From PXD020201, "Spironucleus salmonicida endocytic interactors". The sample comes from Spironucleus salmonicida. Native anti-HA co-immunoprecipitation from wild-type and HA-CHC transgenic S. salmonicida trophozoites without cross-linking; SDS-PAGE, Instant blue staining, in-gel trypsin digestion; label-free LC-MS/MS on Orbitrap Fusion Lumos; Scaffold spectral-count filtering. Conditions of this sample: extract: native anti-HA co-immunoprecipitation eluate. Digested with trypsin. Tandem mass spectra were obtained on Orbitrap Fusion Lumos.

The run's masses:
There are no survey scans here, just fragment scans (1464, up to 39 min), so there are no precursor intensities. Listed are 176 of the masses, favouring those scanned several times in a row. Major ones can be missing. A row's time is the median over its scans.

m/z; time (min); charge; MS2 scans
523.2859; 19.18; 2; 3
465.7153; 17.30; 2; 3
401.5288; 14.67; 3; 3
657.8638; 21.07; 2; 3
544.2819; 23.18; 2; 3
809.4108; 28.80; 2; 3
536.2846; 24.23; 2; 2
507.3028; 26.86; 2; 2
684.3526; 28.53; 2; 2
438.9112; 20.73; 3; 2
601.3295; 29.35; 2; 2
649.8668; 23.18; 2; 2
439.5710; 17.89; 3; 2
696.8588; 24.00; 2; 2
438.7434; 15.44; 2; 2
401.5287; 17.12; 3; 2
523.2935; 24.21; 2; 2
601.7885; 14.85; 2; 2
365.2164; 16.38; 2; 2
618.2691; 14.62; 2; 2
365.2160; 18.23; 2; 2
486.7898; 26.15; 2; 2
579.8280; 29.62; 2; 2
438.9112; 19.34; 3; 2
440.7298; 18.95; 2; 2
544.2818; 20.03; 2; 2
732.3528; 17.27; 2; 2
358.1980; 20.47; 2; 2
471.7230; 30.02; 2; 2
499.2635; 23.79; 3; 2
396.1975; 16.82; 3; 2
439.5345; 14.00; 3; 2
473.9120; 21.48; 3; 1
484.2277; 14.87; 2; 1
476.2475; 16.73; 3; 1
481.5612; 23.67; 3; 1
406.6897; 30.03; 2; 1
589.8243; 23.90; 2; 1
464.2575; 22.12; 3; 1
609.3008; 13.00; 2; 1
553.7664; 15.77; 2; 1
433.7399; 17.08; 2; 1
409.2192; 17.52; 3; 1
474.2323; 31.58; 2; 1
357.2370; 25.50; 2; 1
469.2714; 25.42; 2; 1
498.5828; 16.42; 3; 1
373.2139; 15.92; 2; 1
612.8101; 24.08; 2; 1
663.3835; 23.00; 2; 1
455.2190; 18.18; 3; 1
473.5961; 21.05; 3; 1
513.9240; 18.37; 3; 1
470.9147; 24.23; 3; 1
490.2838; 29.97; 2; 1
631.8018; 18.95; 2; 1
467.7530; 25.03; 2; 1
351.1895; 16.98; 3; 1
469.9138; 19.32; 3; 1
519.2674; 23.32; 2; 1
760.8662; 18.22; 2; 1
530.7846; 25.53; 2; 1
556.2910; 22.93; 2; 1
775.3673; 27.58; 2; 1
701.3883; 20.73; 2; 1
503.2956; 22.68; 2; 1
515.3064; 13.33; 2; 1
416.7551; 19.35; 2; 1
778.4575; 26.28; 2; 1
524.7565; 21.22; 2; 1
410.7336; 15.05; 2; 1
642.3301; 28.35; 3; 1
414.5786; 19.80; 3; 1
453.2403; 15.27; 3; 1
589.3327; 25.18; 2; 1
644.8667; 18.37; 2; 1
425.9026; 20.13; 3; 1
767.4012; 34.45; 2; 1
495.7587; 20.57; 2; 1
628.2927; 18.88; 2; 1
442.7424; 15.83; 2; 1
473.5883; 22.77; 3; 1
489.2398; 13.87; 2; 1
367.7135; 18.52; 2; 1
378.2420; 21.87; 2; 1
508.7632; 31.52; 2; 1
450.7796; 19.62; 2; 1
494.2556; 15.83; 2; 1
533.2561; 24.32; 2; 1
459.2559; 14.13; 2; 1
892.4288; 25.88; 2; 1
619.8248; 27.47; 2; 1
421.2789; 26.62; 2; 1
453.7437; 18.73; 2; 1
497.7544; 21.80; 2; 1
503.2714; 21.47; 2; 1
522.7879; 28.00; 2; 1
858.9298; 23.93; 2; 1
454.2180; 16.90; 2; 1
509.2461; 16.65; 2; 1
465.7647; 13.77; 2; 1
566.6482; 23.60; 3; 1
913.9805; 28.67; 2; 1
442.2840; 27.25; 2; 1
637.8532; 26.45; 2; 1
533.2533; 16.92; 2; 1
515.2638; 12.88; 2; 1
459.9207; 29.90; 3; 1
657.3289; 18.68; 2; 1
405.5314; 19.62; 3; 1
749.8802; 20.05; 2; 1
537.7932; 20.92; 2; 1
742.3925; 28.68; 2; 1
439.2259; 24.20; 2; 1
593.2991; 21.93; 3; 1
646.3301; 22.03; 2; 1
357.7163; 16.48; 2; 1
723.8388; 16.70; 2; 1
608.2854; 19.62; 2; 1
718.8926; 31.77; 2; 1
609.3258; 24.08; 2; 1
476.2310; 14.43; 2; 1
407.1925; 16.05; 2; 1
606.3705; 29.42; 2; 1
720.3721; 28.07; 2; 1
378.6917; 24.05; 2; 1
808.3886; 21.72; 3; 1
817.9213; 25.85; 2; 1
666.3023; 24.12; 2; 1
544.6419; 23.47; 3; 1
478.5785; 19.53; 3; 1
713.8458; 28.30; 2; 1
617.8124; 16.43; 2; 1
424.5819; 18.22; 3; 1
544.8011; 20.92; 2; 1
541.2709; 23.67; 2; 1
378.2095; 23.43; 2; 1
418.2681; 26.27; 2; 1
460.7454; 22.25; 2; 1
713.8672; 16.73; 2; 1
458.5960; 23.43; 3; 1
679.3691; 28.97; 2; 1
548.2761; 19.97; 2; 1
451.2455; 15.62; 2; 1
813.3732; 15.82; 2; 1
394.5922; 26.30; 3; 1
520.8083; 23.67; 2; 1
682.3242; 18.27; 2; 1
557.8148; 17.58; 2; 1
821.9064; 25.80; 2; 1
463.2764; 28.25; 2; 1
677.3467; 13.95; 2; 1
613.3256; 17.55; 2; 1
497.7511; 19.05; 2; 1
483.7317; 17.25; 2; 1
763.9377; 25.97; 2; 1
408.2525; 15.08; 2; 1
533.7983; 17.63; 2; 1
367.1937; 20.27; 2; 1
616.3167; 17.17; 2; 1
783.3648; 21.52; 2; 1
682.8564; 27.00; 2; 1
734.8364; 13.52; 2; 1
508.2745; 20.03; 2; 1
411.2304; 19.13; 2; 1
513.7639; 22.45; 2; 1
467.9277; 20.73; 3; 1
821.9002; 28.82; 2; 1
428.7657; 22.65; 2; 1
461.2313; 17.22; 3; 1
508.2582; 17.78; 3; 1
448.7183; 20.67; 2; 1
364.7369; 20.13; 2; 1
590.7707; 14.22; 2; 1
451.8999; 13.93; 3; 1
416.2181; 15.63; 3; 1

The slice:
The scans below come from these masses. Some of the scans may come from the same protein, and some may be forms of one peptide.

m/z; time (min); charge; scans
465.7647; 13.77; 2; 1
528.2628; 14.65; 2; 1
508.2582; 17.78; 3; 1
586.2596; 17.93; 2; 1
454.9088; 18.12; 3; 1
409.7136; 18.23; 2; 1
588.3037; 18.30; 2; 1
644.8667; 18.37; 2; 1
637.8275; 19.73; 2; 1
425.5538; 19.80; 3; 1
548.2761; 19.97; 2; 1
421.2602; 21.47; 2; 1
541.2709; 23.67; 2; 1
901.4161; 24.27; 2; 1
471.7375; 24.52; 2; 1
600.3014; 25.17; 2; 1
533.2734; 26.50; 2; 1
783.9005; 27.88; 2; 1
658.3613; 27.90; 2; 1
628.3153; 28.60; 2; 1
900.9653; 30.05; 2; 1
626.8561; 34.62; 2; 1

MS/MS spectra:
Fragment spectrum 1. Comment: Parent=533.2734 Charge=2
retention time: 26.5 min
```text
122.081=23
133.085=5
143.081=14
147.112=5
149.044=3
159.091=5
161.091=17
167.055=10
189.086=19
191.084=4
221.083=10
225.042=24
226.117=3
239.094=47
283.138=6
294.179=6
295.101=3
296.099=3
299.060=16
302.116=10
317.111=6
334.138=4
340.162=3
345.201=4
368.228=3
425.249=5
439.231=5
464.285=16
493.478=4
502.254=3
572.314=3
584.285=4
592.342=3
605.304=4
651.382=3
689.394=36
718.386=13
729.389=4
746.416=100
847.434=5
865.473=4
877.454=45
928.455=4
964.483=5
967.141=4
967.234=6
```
Identified fragments: 147.112 y1; 161.091 a2; 189.086 b2; 226.117 int(PQ); 283.138 int(GPQ); 294.179 y2; 302.116 b3-18; 340.162 int(GPQG); 345.201 y6^2; 439.231 y8^2; 464.285 y4; 592.342 y5; 689.394 y6; 729.389 y7-17; 746.416 y7; 877.454 y8; 964.483 y9
Best hit: TSMGPQGLFK (prob. 99%)
Source protein: CCT-theta (SS50377_13452, V6M0I9)

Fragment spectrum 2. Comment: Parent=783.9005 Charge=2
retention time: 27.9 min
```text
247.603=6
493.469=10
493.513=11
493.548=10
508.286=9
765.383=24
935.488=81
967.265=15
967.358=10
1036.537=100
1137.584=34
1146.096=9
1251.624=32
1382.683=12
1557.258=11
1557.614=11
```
Identified fragments: 508.286 y4; 765.383 y6; 935.488 y8; 1036.537 y9; 1137.584 y10; 1251.624 y11
Best hit: IAMNTTGLEQYGIR (prob. 99%)
Source protein: CCT-theta (SS50377_13452, V6M0I9)

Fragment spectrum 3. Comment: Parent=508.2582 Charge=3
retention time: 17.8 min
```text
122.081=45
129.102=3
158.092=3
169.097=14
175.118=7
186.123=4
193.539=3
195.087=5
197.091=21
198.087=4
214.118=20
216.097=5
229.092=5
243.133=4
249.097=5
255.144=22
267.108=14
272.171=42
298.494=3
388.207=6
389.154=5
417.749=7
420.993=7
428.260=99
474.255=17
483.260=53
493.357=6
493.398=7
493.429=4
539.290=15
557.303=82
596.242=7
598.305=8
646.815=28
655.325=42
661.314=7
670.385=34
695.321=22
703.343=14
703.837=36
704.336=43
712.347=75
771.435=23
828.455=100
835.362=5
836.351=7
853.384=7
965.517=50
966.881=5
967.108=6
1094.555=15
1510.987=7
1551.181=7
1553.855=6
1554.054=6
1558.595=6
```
Identified fragments: 158.092 y1-17; 175.118 y1; 186.123 y3^2; 195.087 int(HG); 197.091 b2-17; 198.087 int(NT-18); 214.118 b2; 216.097 int(NT); 229.092 int(NN); 243.133 int(IE); 249.097 int(EH-18); 255.144 y2-17; 267.108 int(EH); 272.171 y2; 428.260 y4; 474.255 y9-18^2; 483.260 y9^2; 539.290 y5-18; 557.303 y5; 598.305 y11^2; 646.815 y12-17^2; 655.325 y12^2; 670.385 y6; 703.343 y13-18^2; 703.837 y13-17^2; 704.336 y13-17^2 isotope; 712.347 y13^2; 771.435 y7; 828.455 y8; 835.362 b8-18; 836.351 b8-17; 853.384 b8; 965.517 y9; 1094.555 y10
Best hit: VNNTEHGTIEGVPR (prob. 99%)
Source protein: Hybrid cluster protein 2 (SS50377_15959, K7R8P0)

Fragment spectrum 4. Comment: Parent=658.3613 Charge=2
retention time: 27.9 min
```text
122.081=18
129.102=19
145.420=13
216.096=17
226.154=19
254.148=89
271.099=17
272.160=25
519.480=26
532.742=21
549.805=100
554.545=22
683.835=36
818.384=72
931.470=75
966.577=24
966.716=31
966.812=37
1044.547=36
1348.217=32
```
Identified fragments: 129.102 y1-18; 254.148 b3-18; 272.160 b3; 818.384 y7; 931.470 y8; 1044.547 y9
Best hit: GTILLENAEDLK (prob. 80%) or something else (prob. 20%)
Source protein: CCT-theta (SS50377_13452, V6M0I9), if the peptide is right

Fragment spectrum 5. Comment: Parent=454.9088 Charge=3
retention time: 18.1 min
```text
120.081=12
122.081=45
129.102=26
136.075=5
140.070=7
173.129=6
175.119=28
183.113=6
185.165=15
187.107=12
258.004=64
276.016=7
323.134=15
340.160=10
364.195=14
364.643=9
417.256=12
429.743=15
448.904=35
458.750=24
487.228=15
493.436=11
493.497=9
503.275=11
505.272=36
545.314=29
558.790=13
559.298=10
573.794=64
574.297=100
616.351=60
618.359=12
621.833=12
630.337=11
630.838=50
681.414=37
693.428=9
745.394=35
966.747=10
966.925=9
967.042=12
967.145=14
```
Identified fragments: 120.081 F immonium; 175.119 y1; 340.160 b3-18; 364.195 y6-18^2; 417.256 y3; 429.743 y7^2; 448.904 precursor-18^3; 487.228 b4-18; 503.275 y8^2; 545.314 y4; 558.790 y9-17^2; 616.351 y5; 745.394 y6
Best hit: QTQFLEAQNKR (prob. 99%)
Source protein: Uncharacterized protein (SS50377_14990, V6LMN0)

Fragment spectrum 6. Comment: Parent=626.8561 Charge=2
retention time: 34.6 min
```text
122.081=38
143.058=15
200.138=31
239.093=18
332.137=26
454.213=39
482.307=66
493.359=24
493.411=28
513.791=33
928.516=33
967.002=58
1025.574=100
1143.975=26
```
Identified fragments: 200.138 a2; 482.307 y4; 928.516 y8; 1025.574 y9
Best hit: NLPADFLPLPR (prob. 90%)
Source protein: Tubulin--tyrosine ligase-like protein 5 (SS50377_14445, V6LN00)

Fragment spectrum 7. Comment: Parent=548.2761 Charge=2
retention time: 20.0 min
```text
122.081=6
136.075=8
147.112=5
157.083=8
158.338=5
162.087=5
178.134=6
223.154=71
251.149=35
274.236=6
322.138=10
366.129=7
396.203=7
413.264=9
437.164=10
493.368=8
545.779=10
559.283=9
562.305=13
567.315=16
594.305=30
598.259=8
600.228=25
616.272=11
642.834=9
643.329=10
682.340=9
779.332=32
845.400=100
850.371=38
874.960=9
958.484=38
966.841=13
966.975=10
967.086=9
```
Identified fragments: 136.075 Y immonium; 147.112 y1; 223.154 a2; 251.149 b2; 322.138 int(SYA); 366.129 int(YDS); 396.203 b3-18; 437.164 int(DSYA); 567.315 y5; 598.259 b5-18; 616.272 b5; 682.340 y6; 779.332 b6; 845.400 y7; 850.371 b7; 958.484 y8
Best hit: HIYDSYAVK (prob. 99%)
Source protein: CCT-theta (SS50377_13452, V6M0I9)

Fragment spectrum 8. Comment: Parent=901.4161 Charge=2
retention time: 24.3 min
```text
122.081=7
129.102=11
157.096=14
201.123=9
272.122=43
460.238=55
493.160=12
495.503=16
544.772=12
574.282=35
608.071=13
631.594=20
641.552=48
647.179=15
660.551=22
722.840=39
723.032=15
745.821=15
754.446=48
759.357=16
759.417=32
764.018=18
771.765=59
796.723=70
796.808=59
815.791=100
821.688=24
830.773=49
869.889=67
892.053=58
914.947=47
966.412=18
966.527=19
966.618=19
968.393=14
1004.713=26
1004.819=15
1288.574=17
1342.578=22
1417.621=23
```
Identified fragments: 129.102 a2; 157.096 b2; 272.122 b3; 460.238 y4; 574.282 y5; 968.393 b9; 1288.574 y11; 1342.578 b12; 1417.621 y12
Best hit: GVDIESDHDFINPSEK (prob. 90%)
Source protein: CCT-theta (SS50377_13452, V6M0I9)

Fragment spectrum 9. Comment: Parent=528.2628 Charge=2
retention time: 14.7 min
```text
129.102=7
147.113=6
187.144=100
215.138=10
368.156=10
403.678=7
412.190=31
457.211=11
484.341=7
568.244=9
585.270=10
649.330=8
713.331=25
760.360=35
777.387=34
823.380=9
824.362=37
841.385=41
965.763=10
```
Identified fragments: 129.102 y1-18; 147.113 y1; 187.144 a2; 215.138 b2; 457.211 y3; 568.244 y4-17; 585.270 y4; 649.330 y5-64; 713.331 y5; 777.387 y6-64; 824.362 y6-17; 841.385 y6
Best hit: TIQQQYM(ox)K (prob. 98%)
Source protein: Uncharacterized protein (SS50377_14990, V6LMN0)

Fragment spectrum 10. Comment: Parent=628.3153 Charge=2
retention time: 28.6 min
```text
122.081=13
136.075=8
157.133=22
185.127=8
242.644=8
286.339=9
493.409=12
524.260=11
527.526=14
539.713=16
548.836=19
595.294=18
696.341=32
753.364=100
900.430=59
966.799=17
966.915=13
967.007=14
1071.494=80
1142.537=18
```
Identified fragments: 136.075 Y immonium; 157.133 a2; 185.127 b2; 524.260 y3; 595.294 y4; 696.341 y5; 753.364 y6; 900.430 y7; 1071.494 y9; 1142.537 y10
Best hit: LAGNFGTAWYR (prob. 99%)
Source protein: Hybrid cluster protein 2 (SS50377_15959, K7R8P0)

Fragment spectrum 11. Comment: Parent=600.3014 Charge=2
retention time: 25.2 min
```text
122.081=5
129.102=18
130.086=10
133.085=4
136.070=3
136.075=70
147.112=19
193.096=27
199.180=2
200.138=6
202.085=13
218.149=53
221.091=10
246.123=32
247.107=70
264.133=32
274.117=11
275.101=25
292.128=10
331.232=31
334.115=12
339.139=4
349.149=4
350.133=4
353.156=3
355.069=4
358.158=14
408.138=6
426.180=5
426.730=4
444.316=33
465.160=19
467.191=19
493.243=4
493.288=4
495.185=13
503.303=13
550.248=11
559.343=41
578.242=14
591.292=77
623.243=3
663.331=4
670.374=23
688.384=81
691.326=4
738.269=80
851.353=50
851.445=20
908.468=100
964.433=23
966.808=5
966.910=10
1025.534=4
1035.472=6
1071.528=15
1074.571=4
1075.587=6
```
Identified fragments: 129.102 y1-18; 130.086 y1-17; 136.075 Y immonium; 147.112 y1; 193.096 int(YG-28); 200.138 y2-18; 218.149 y2; 221.091 int(YG); 264.133 a2; 274.117 b2-18; 275.101 b2-17; 292.128 b2; 331.232 y3; 349.149 b3; 350.133 int(GYE); 358.158 int(EDI); 408.138 int(YED); 444.316 y4; 465.160 int(GYED); 495.185 b4-17; 559.343 y5; 591.292 precursor-18^2; 623.243 b5-18; 670.374 y6-18; 688.384 y6; 738.269 b6-18; 851.353 b7-18; 851.445 y7; 908.468 y8; 964.433 b8-18; 1035.472 b9-18; 1071.528 y9
Best hit: QYGYEDIIAK (prob. 99%)
Source protein: CCT-theta (SS50377_13452, V6M0I9)

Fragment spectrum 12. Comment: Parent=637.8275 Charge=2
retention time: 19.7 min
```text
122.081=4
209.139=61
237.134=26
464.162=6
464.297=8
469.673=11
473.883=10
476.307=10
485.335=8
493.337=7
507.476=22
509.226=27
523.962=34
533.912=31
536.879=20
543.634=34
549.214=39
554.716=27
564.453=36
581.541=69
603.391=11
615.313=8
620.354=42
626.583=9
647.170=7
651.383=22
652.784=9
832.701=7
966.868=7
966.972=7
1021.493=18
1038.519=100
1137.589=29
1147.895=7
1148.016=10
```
Identified fragments: 209.139 a2; 237.134 b2; 651.383 y5; 1021.493 y9-17; 1038.519 y9; 1137.589 y10
Best hit: HVNGTDVTIYR (prob. 90%)
Source protein: Chaperone protein DnaJ (SS50377_18571, V6LF16)

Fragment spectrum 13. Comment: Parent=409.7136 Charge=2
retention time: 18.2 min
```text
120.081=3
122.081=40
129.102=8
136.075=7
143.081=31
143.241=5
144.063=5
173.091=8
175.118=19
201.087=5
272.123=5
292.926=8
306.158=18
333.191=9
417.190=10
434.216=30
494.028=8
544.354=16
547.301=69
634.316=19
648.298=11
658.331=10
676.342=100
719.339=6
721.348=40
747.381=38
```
Identified fragments: 143.081 b2; 173.091 int(AE-28); 175.118 y1; 201.087 int(AE); 272.123 b3; 306.158 y2; 417.190 y3-17; 434.216 y3; 547.301 y4; 658.331 y5-18; 676.342 y5; 747.381 y6
Best hit: AAELQMR (prob. 99%)
Source protein: Protein phosphatase 2C (SS50377_16590, V6LG99)

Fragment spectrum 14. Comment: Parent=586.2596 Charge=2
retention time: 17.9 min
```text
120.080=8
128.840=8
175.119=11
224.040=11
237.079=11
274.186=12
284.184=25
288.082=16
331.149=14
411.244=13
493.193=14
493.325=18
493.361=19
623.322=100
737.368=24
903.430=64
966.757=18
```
Identified fragments: 120.080 F immonium; 175.119 y1; 274.186 y2; 288.082 b3; 411.244 y3; 623.322 y5; 737.368 y6
Best hit: DGDFNPDHVR (prob. 99%)
Source protein: CCT-theta (SS50377_13452, V6M0I9)

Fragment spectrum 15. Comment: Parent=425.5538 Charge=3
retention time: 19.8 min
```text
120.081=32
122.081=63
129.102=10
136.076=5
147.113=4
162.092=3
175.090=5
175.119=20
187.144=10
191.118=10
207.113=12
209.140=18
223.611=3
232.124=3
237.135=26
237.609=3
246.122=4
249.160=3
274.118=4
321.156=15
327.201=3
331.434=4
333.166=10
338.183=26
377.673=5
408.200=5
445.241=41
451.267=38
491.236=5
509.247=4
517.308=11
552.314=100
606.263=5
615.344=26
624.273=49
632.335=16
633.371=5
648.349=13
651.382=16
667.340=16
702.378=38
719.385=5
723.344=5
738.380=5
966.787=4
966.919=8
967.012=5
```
Identified fragments: 136.076 Y immonium; 175.119 y1; 209.140 a2; 237.135 b2; 246.122 b5-18^2; 321.156 y2-17; 333.166 b3-18; 338.183 y2; 408.200 b4; 451.267 y3; 491.236 b5-18; 509.247 b5; 552.314 y4; 606.263 b6-18; 624.273 b6; 633.371 y5-18; 651.382 y5; 723.344 b7
Best hit: HVNGTDVTIYR (prob. 99%)
Source protein: Chaperone protein DnaJ (SS50377_18571, V6LF16)

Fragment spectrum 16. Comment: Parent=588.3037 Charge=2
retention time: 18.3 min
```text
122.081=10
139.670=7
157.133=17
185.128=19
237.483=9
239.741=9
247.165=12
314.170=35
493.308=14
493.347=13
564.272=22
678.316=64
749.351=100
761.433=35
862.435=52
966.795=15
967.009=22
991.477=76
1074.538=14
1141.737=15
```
Identified fragments: 157.133 a2; 185.128 b2; 314.170 b3; 564.272 y5; 678.316 y6; 749.351 y7; 862.435 y8; 991.477 y9
Best hit: AIELANSSQSR (prob. 99%)
Source protein: Chaperone protein DnaJ (SS50377_14169, V6LQ92)

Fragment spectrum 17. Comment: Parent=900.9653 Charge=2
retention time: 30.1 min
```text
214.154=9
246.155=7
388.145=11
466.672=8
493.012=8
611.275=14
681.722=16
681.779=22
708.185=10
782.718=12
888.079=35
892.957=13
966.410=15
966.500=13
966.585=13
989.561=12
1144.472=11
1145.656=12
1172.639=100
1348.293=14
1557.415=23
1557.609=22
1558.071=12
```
Identified fragments: 214.154 a2; 246.155 y2; 388.145 int(TGND); 611.275 b6-18; 1172.639 y12
Best hit: QITGNDPSSPGFLGAIAR (prob. 60%) or something else (prob. 40%)
Source protein: Uncharacterized protein (SS50377_13046, V6LRK0), if the peptide is right

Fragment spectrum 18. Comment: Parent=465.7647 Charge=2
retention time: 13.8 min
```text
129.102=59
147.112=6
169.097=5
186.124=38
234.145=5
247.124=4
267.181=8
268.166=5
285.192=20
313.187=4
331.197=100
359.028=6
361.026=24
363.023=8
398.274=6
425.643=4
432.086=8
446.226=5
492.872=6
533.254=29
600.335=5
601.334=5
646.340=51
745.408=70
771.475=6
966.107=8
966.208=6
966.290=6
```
Identified fragments: 129.102 y1-18; 147.112 y1; 169.097 b2-17; 186.124 b2; 234.145 y2; 267.181 b3-18; 268.166 b3-17; 285.192 b3; 313.187 y3-18; 331.197 y3; 398.274 b4; 446.226 y4; 533.254 y5; 600.335 b6; 646.340 y6; 745.408 y7
Best hit: GKVISDPSK (prob. 99%)
Source protein: Chaperone protein DnaJ (SS50377_18571, V6LF16)

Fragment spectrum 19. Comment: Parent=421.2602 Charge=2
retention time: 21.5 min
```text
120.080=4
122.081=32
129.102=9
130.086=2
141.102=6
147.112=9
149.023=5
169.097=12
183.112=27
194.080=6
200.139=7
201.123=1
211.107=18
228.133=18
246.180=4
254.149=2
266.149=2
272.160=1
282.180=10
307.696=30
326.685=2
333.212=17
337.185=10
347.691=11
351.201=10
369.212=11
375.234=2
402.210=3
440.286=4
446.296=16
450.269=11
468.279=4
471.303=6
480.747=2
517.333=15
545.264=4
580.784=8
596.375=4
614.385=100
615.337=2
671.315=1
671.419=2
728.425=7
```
Identified fragments: 129.102 y1-18; 130.086 y1-17; 141.102 int(PA-28); 147.112 y1; 169.097 int(PA); 183.112 int(LS-18); 200.139 a2; 201.123 int(LS); 211.107 b2-17; 228.133 b2; 246.180 y2; 254.149 int(ALS-18); 272.160 int(ALS); 282.180 int(PAL); 307.696 y6^2; 333.212 y3; 369.212 int(PALS); 446.296 y4; 468.279 int(PALSV); 517.333 y5; 596.375 y6-18; 614.385 y6; 728.425 y7
Best hit: LNPALSVK (prob. 99%)
Source protein: CTP synthase (SS50377_21970, A0A9P8LY00)

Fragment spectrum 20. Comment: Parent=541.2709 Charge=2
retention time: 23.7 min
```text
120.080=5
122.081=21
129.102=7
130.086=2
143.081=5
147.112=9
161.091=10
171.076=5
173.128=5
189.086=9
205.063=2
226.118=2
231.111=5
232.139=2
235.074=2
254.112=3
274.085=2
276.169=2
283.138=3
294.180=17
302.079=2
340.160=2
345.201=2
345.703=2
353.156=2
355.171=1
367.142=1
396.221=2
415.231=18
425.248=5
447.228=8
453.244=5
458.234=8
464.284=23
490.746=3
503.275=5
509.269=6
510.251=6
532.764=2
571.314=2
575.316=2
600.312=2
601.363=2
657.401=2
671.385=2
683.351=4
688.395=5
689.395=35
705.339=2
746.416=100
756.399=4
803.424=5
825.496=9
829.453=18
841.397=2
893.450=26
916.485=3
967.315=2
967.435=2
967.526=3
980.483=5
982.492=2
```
Relative to scan 1, this peptide measures about 15.99 Da heavier. Shared peaks include scan 1's b2, y1, y2, y4, y6, y6^2 and y7. Moved by the same mass, divided by the ion's charge: that scan's y8 to 893.450, y8^2 to 447.228, y9 to 980.483.
Identified fragments: 120.080 F immonium; 129.102 y1-18; 130.086 y1-17; 147.112 y1; 161.091 a2; 171.076 b2-18; 189.086 b2; 205.063 int(M(ox)G); 226.118 int(PQ); 235.074 int(SM(ox)); 276.169 y2-18; 283.138 int(GPQ); 294.180 y2; 340.160 int(GPQG); 345.201 y6^2; 396.221 int(PQGL); 415.231 y8-64^2; 447.228 y8^2; 464.284 y4; 490.746 y9^2; 509.269 precursor-64^2; 575.316 y5-17; 689.395 y6; 746.416 y7; 829.453 y8-64; 893.450 y8; 916.485 y9-64; 980.483 y9
Best hit: TSM(ox)GPQGLFK (prob. 99%)
Source protein: CCT-theta (SS50377_13452, V6M0I9)

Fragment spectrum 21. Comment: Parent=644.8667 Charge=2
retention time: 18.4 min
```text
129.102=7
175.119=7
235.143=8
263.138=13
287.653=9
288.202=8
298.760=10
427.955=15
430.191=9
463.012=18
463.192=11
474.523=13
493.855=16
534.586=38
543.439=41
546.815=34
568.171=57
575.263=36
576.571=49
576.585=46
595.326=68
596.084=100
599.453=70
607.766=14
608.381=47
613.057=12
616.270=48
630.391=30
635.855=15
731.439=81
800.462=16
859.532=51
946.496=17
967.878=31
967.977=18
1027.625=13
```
Identified fragments: 175.119 y1; 288.202 y2; 430.191 b4; 595.326 y10^2; 630.391 y5; 635.855 precursor-18^2; 731.439 y6; 859.532 y7
Best hit: VSNEKTTLQIR (prob. 99%)
Source protein: Chaperone protein DnaJ (SS50377_18571, V6LF16)

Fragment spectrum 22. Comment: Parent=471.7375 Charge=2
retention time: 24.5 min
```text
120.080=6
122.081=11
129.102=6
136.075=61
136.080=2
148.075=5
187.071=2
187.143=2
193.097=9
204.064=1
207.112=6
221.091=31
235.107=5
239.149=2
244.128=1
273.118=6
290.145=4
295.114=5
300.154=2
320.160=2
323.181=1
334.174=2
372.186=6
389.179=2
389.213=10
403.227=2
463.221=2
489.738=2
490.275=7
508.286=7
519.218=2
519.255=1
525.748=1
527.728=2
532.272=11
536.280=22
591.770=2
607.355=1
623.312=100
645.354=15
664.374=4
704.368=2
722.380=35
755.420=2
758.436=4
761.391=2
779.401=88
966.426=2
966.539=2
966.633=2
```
Identified fragments: 120.080 F immonium; 136.075 Y immonium; 193.097 a2; 207.112 int(SF-28); 221.091 b2; 235.107 int(SF); 244.128 int(GVS); 273.118 y2-17; 290.145 y2; 320.160 b3; 334.174 int(VSF); 372.186 y3-17; 389.179 b4-18; 389.213 y3; 463.221 precursor-17^2; 490.275 int(SFVR); 519.255 y4-17; 536.280 y4; 623.312 y5; 704.368 y6-18; 722.380 y6; 761.391 y7-18; 779.401 y7
Best hit: YGVSFVRD (prob. 99%)
Source protein: Hybrid cluster protein 2 (SS50377_15959, K7R8P0)

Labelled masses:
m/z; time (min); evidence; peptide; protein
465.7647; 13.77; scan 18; GKVISDPSK; Chaperone protein DnaJ (V6LF16)
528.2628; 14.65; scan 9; TIQQQYM(ox)K; Uncharacterized protein (V6LMN0)
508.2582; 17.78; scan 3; VNNTEHGTIEGVPR; Hybrid cluster protein 2 (K7R8P0)
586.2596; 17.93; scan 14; DGDFNPDHVR; CCT-theta (V6M0I9)
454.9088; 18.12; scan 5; QTQFLEAQNKR; Uncharacterized protein (V6LMN0)
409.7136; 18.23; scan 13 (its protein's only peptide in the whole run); AAELQMR; Protein phosphatase 2C (V6LG99) (rests on one peptide)
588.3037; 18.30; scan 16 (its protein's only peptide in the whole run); AIELANSSQSR; Chaperone protein DnaJ (V6LQ92) (rests on one peptide)
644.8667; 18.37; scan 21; VSNEKTTLQIR; Chaperone protein DnaJ (V6LF16)
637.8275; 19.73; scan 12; HVNGTDVTIYR; Chaperone protein DnaJ (V6LF16)
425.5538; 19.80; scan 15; HVNGTDVTIYR; Chaperone protein DnaJ (V6LF16)
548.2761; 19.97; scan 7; HIYDSYAVK; CCT-theta (V6M0I9)
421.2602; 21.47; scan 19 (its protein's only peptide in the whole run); LNPALSVK; CTP synthase (A0A9P8LY00) (rests on one peptide)
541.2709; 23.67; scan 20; TSM(ox)GPQGLFK; CCT-theta (V6M0I9)
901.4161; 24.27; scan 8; GVDIESDHDFINPSEK; CCT-theta (V6M0I9)
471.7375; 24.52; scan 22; YGVSFVRD; Hybrid cluster protein 2 (K7R8P0)
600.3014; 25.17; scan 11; QYGYEDIIAK; CCT-theta (V6M0I9)
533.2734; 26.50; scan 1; TSMGPQGLFK; CCT-theta (V6M0I9)
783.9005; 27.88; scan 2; IAMNTTGLEQYGIR; CCT-theta (V6M0I9)
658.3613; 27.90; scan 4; GTILLENAEDLK (uncertain); CCT-theta (V6M0I9), if the peptide is right
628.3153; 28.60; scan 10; LAGNFGTAWYR; Hybrid cluster protein 2 (K7R8P0)
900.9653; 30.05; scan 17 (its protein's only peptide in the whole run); QITGNDPSSPGFLGAIAR (uncertain); Uncharacterized protein (V6LRK0), if the peptide is right (rests on one peptide)
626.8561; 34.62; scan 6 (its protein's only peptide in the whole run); NLPADFLPLPR; Tubulin--tyrosine ligase-like protein 5 (V6LN00) (rests on one peptide)

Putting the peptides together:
- Scans 1, 2, 7, 8, 11, 14 and 20: 6 peptides of CCT-theta (SS50377_13452, V6M0I9). These scans cover residues 42-51, 168-177, 189-198, 421-434 and 473-497 of its 537 residues. Scan 4 may belong here too.
- Scans 3, 10 and 22: 3 peptides of Hybrid cluster protein 2 (SS50377_15959, K7R8P0). These scans cover residues 266-276, 425-438 and 520-527 of its 527 residues.
- Scans 5 and 9: 2 peptides of Uncharacterized protein (SS50377_14990, V6LMN0). These scans cover residues 362-372 and 396-403 of its 403 residues.
- Scans 12, 15, 18 and 21: 3 peptides of Chaperone protein DnaJ (SS50377_18571, V6LF16). These scans cover residues 182-190, 200-210 and 278-288 of its 408 residues.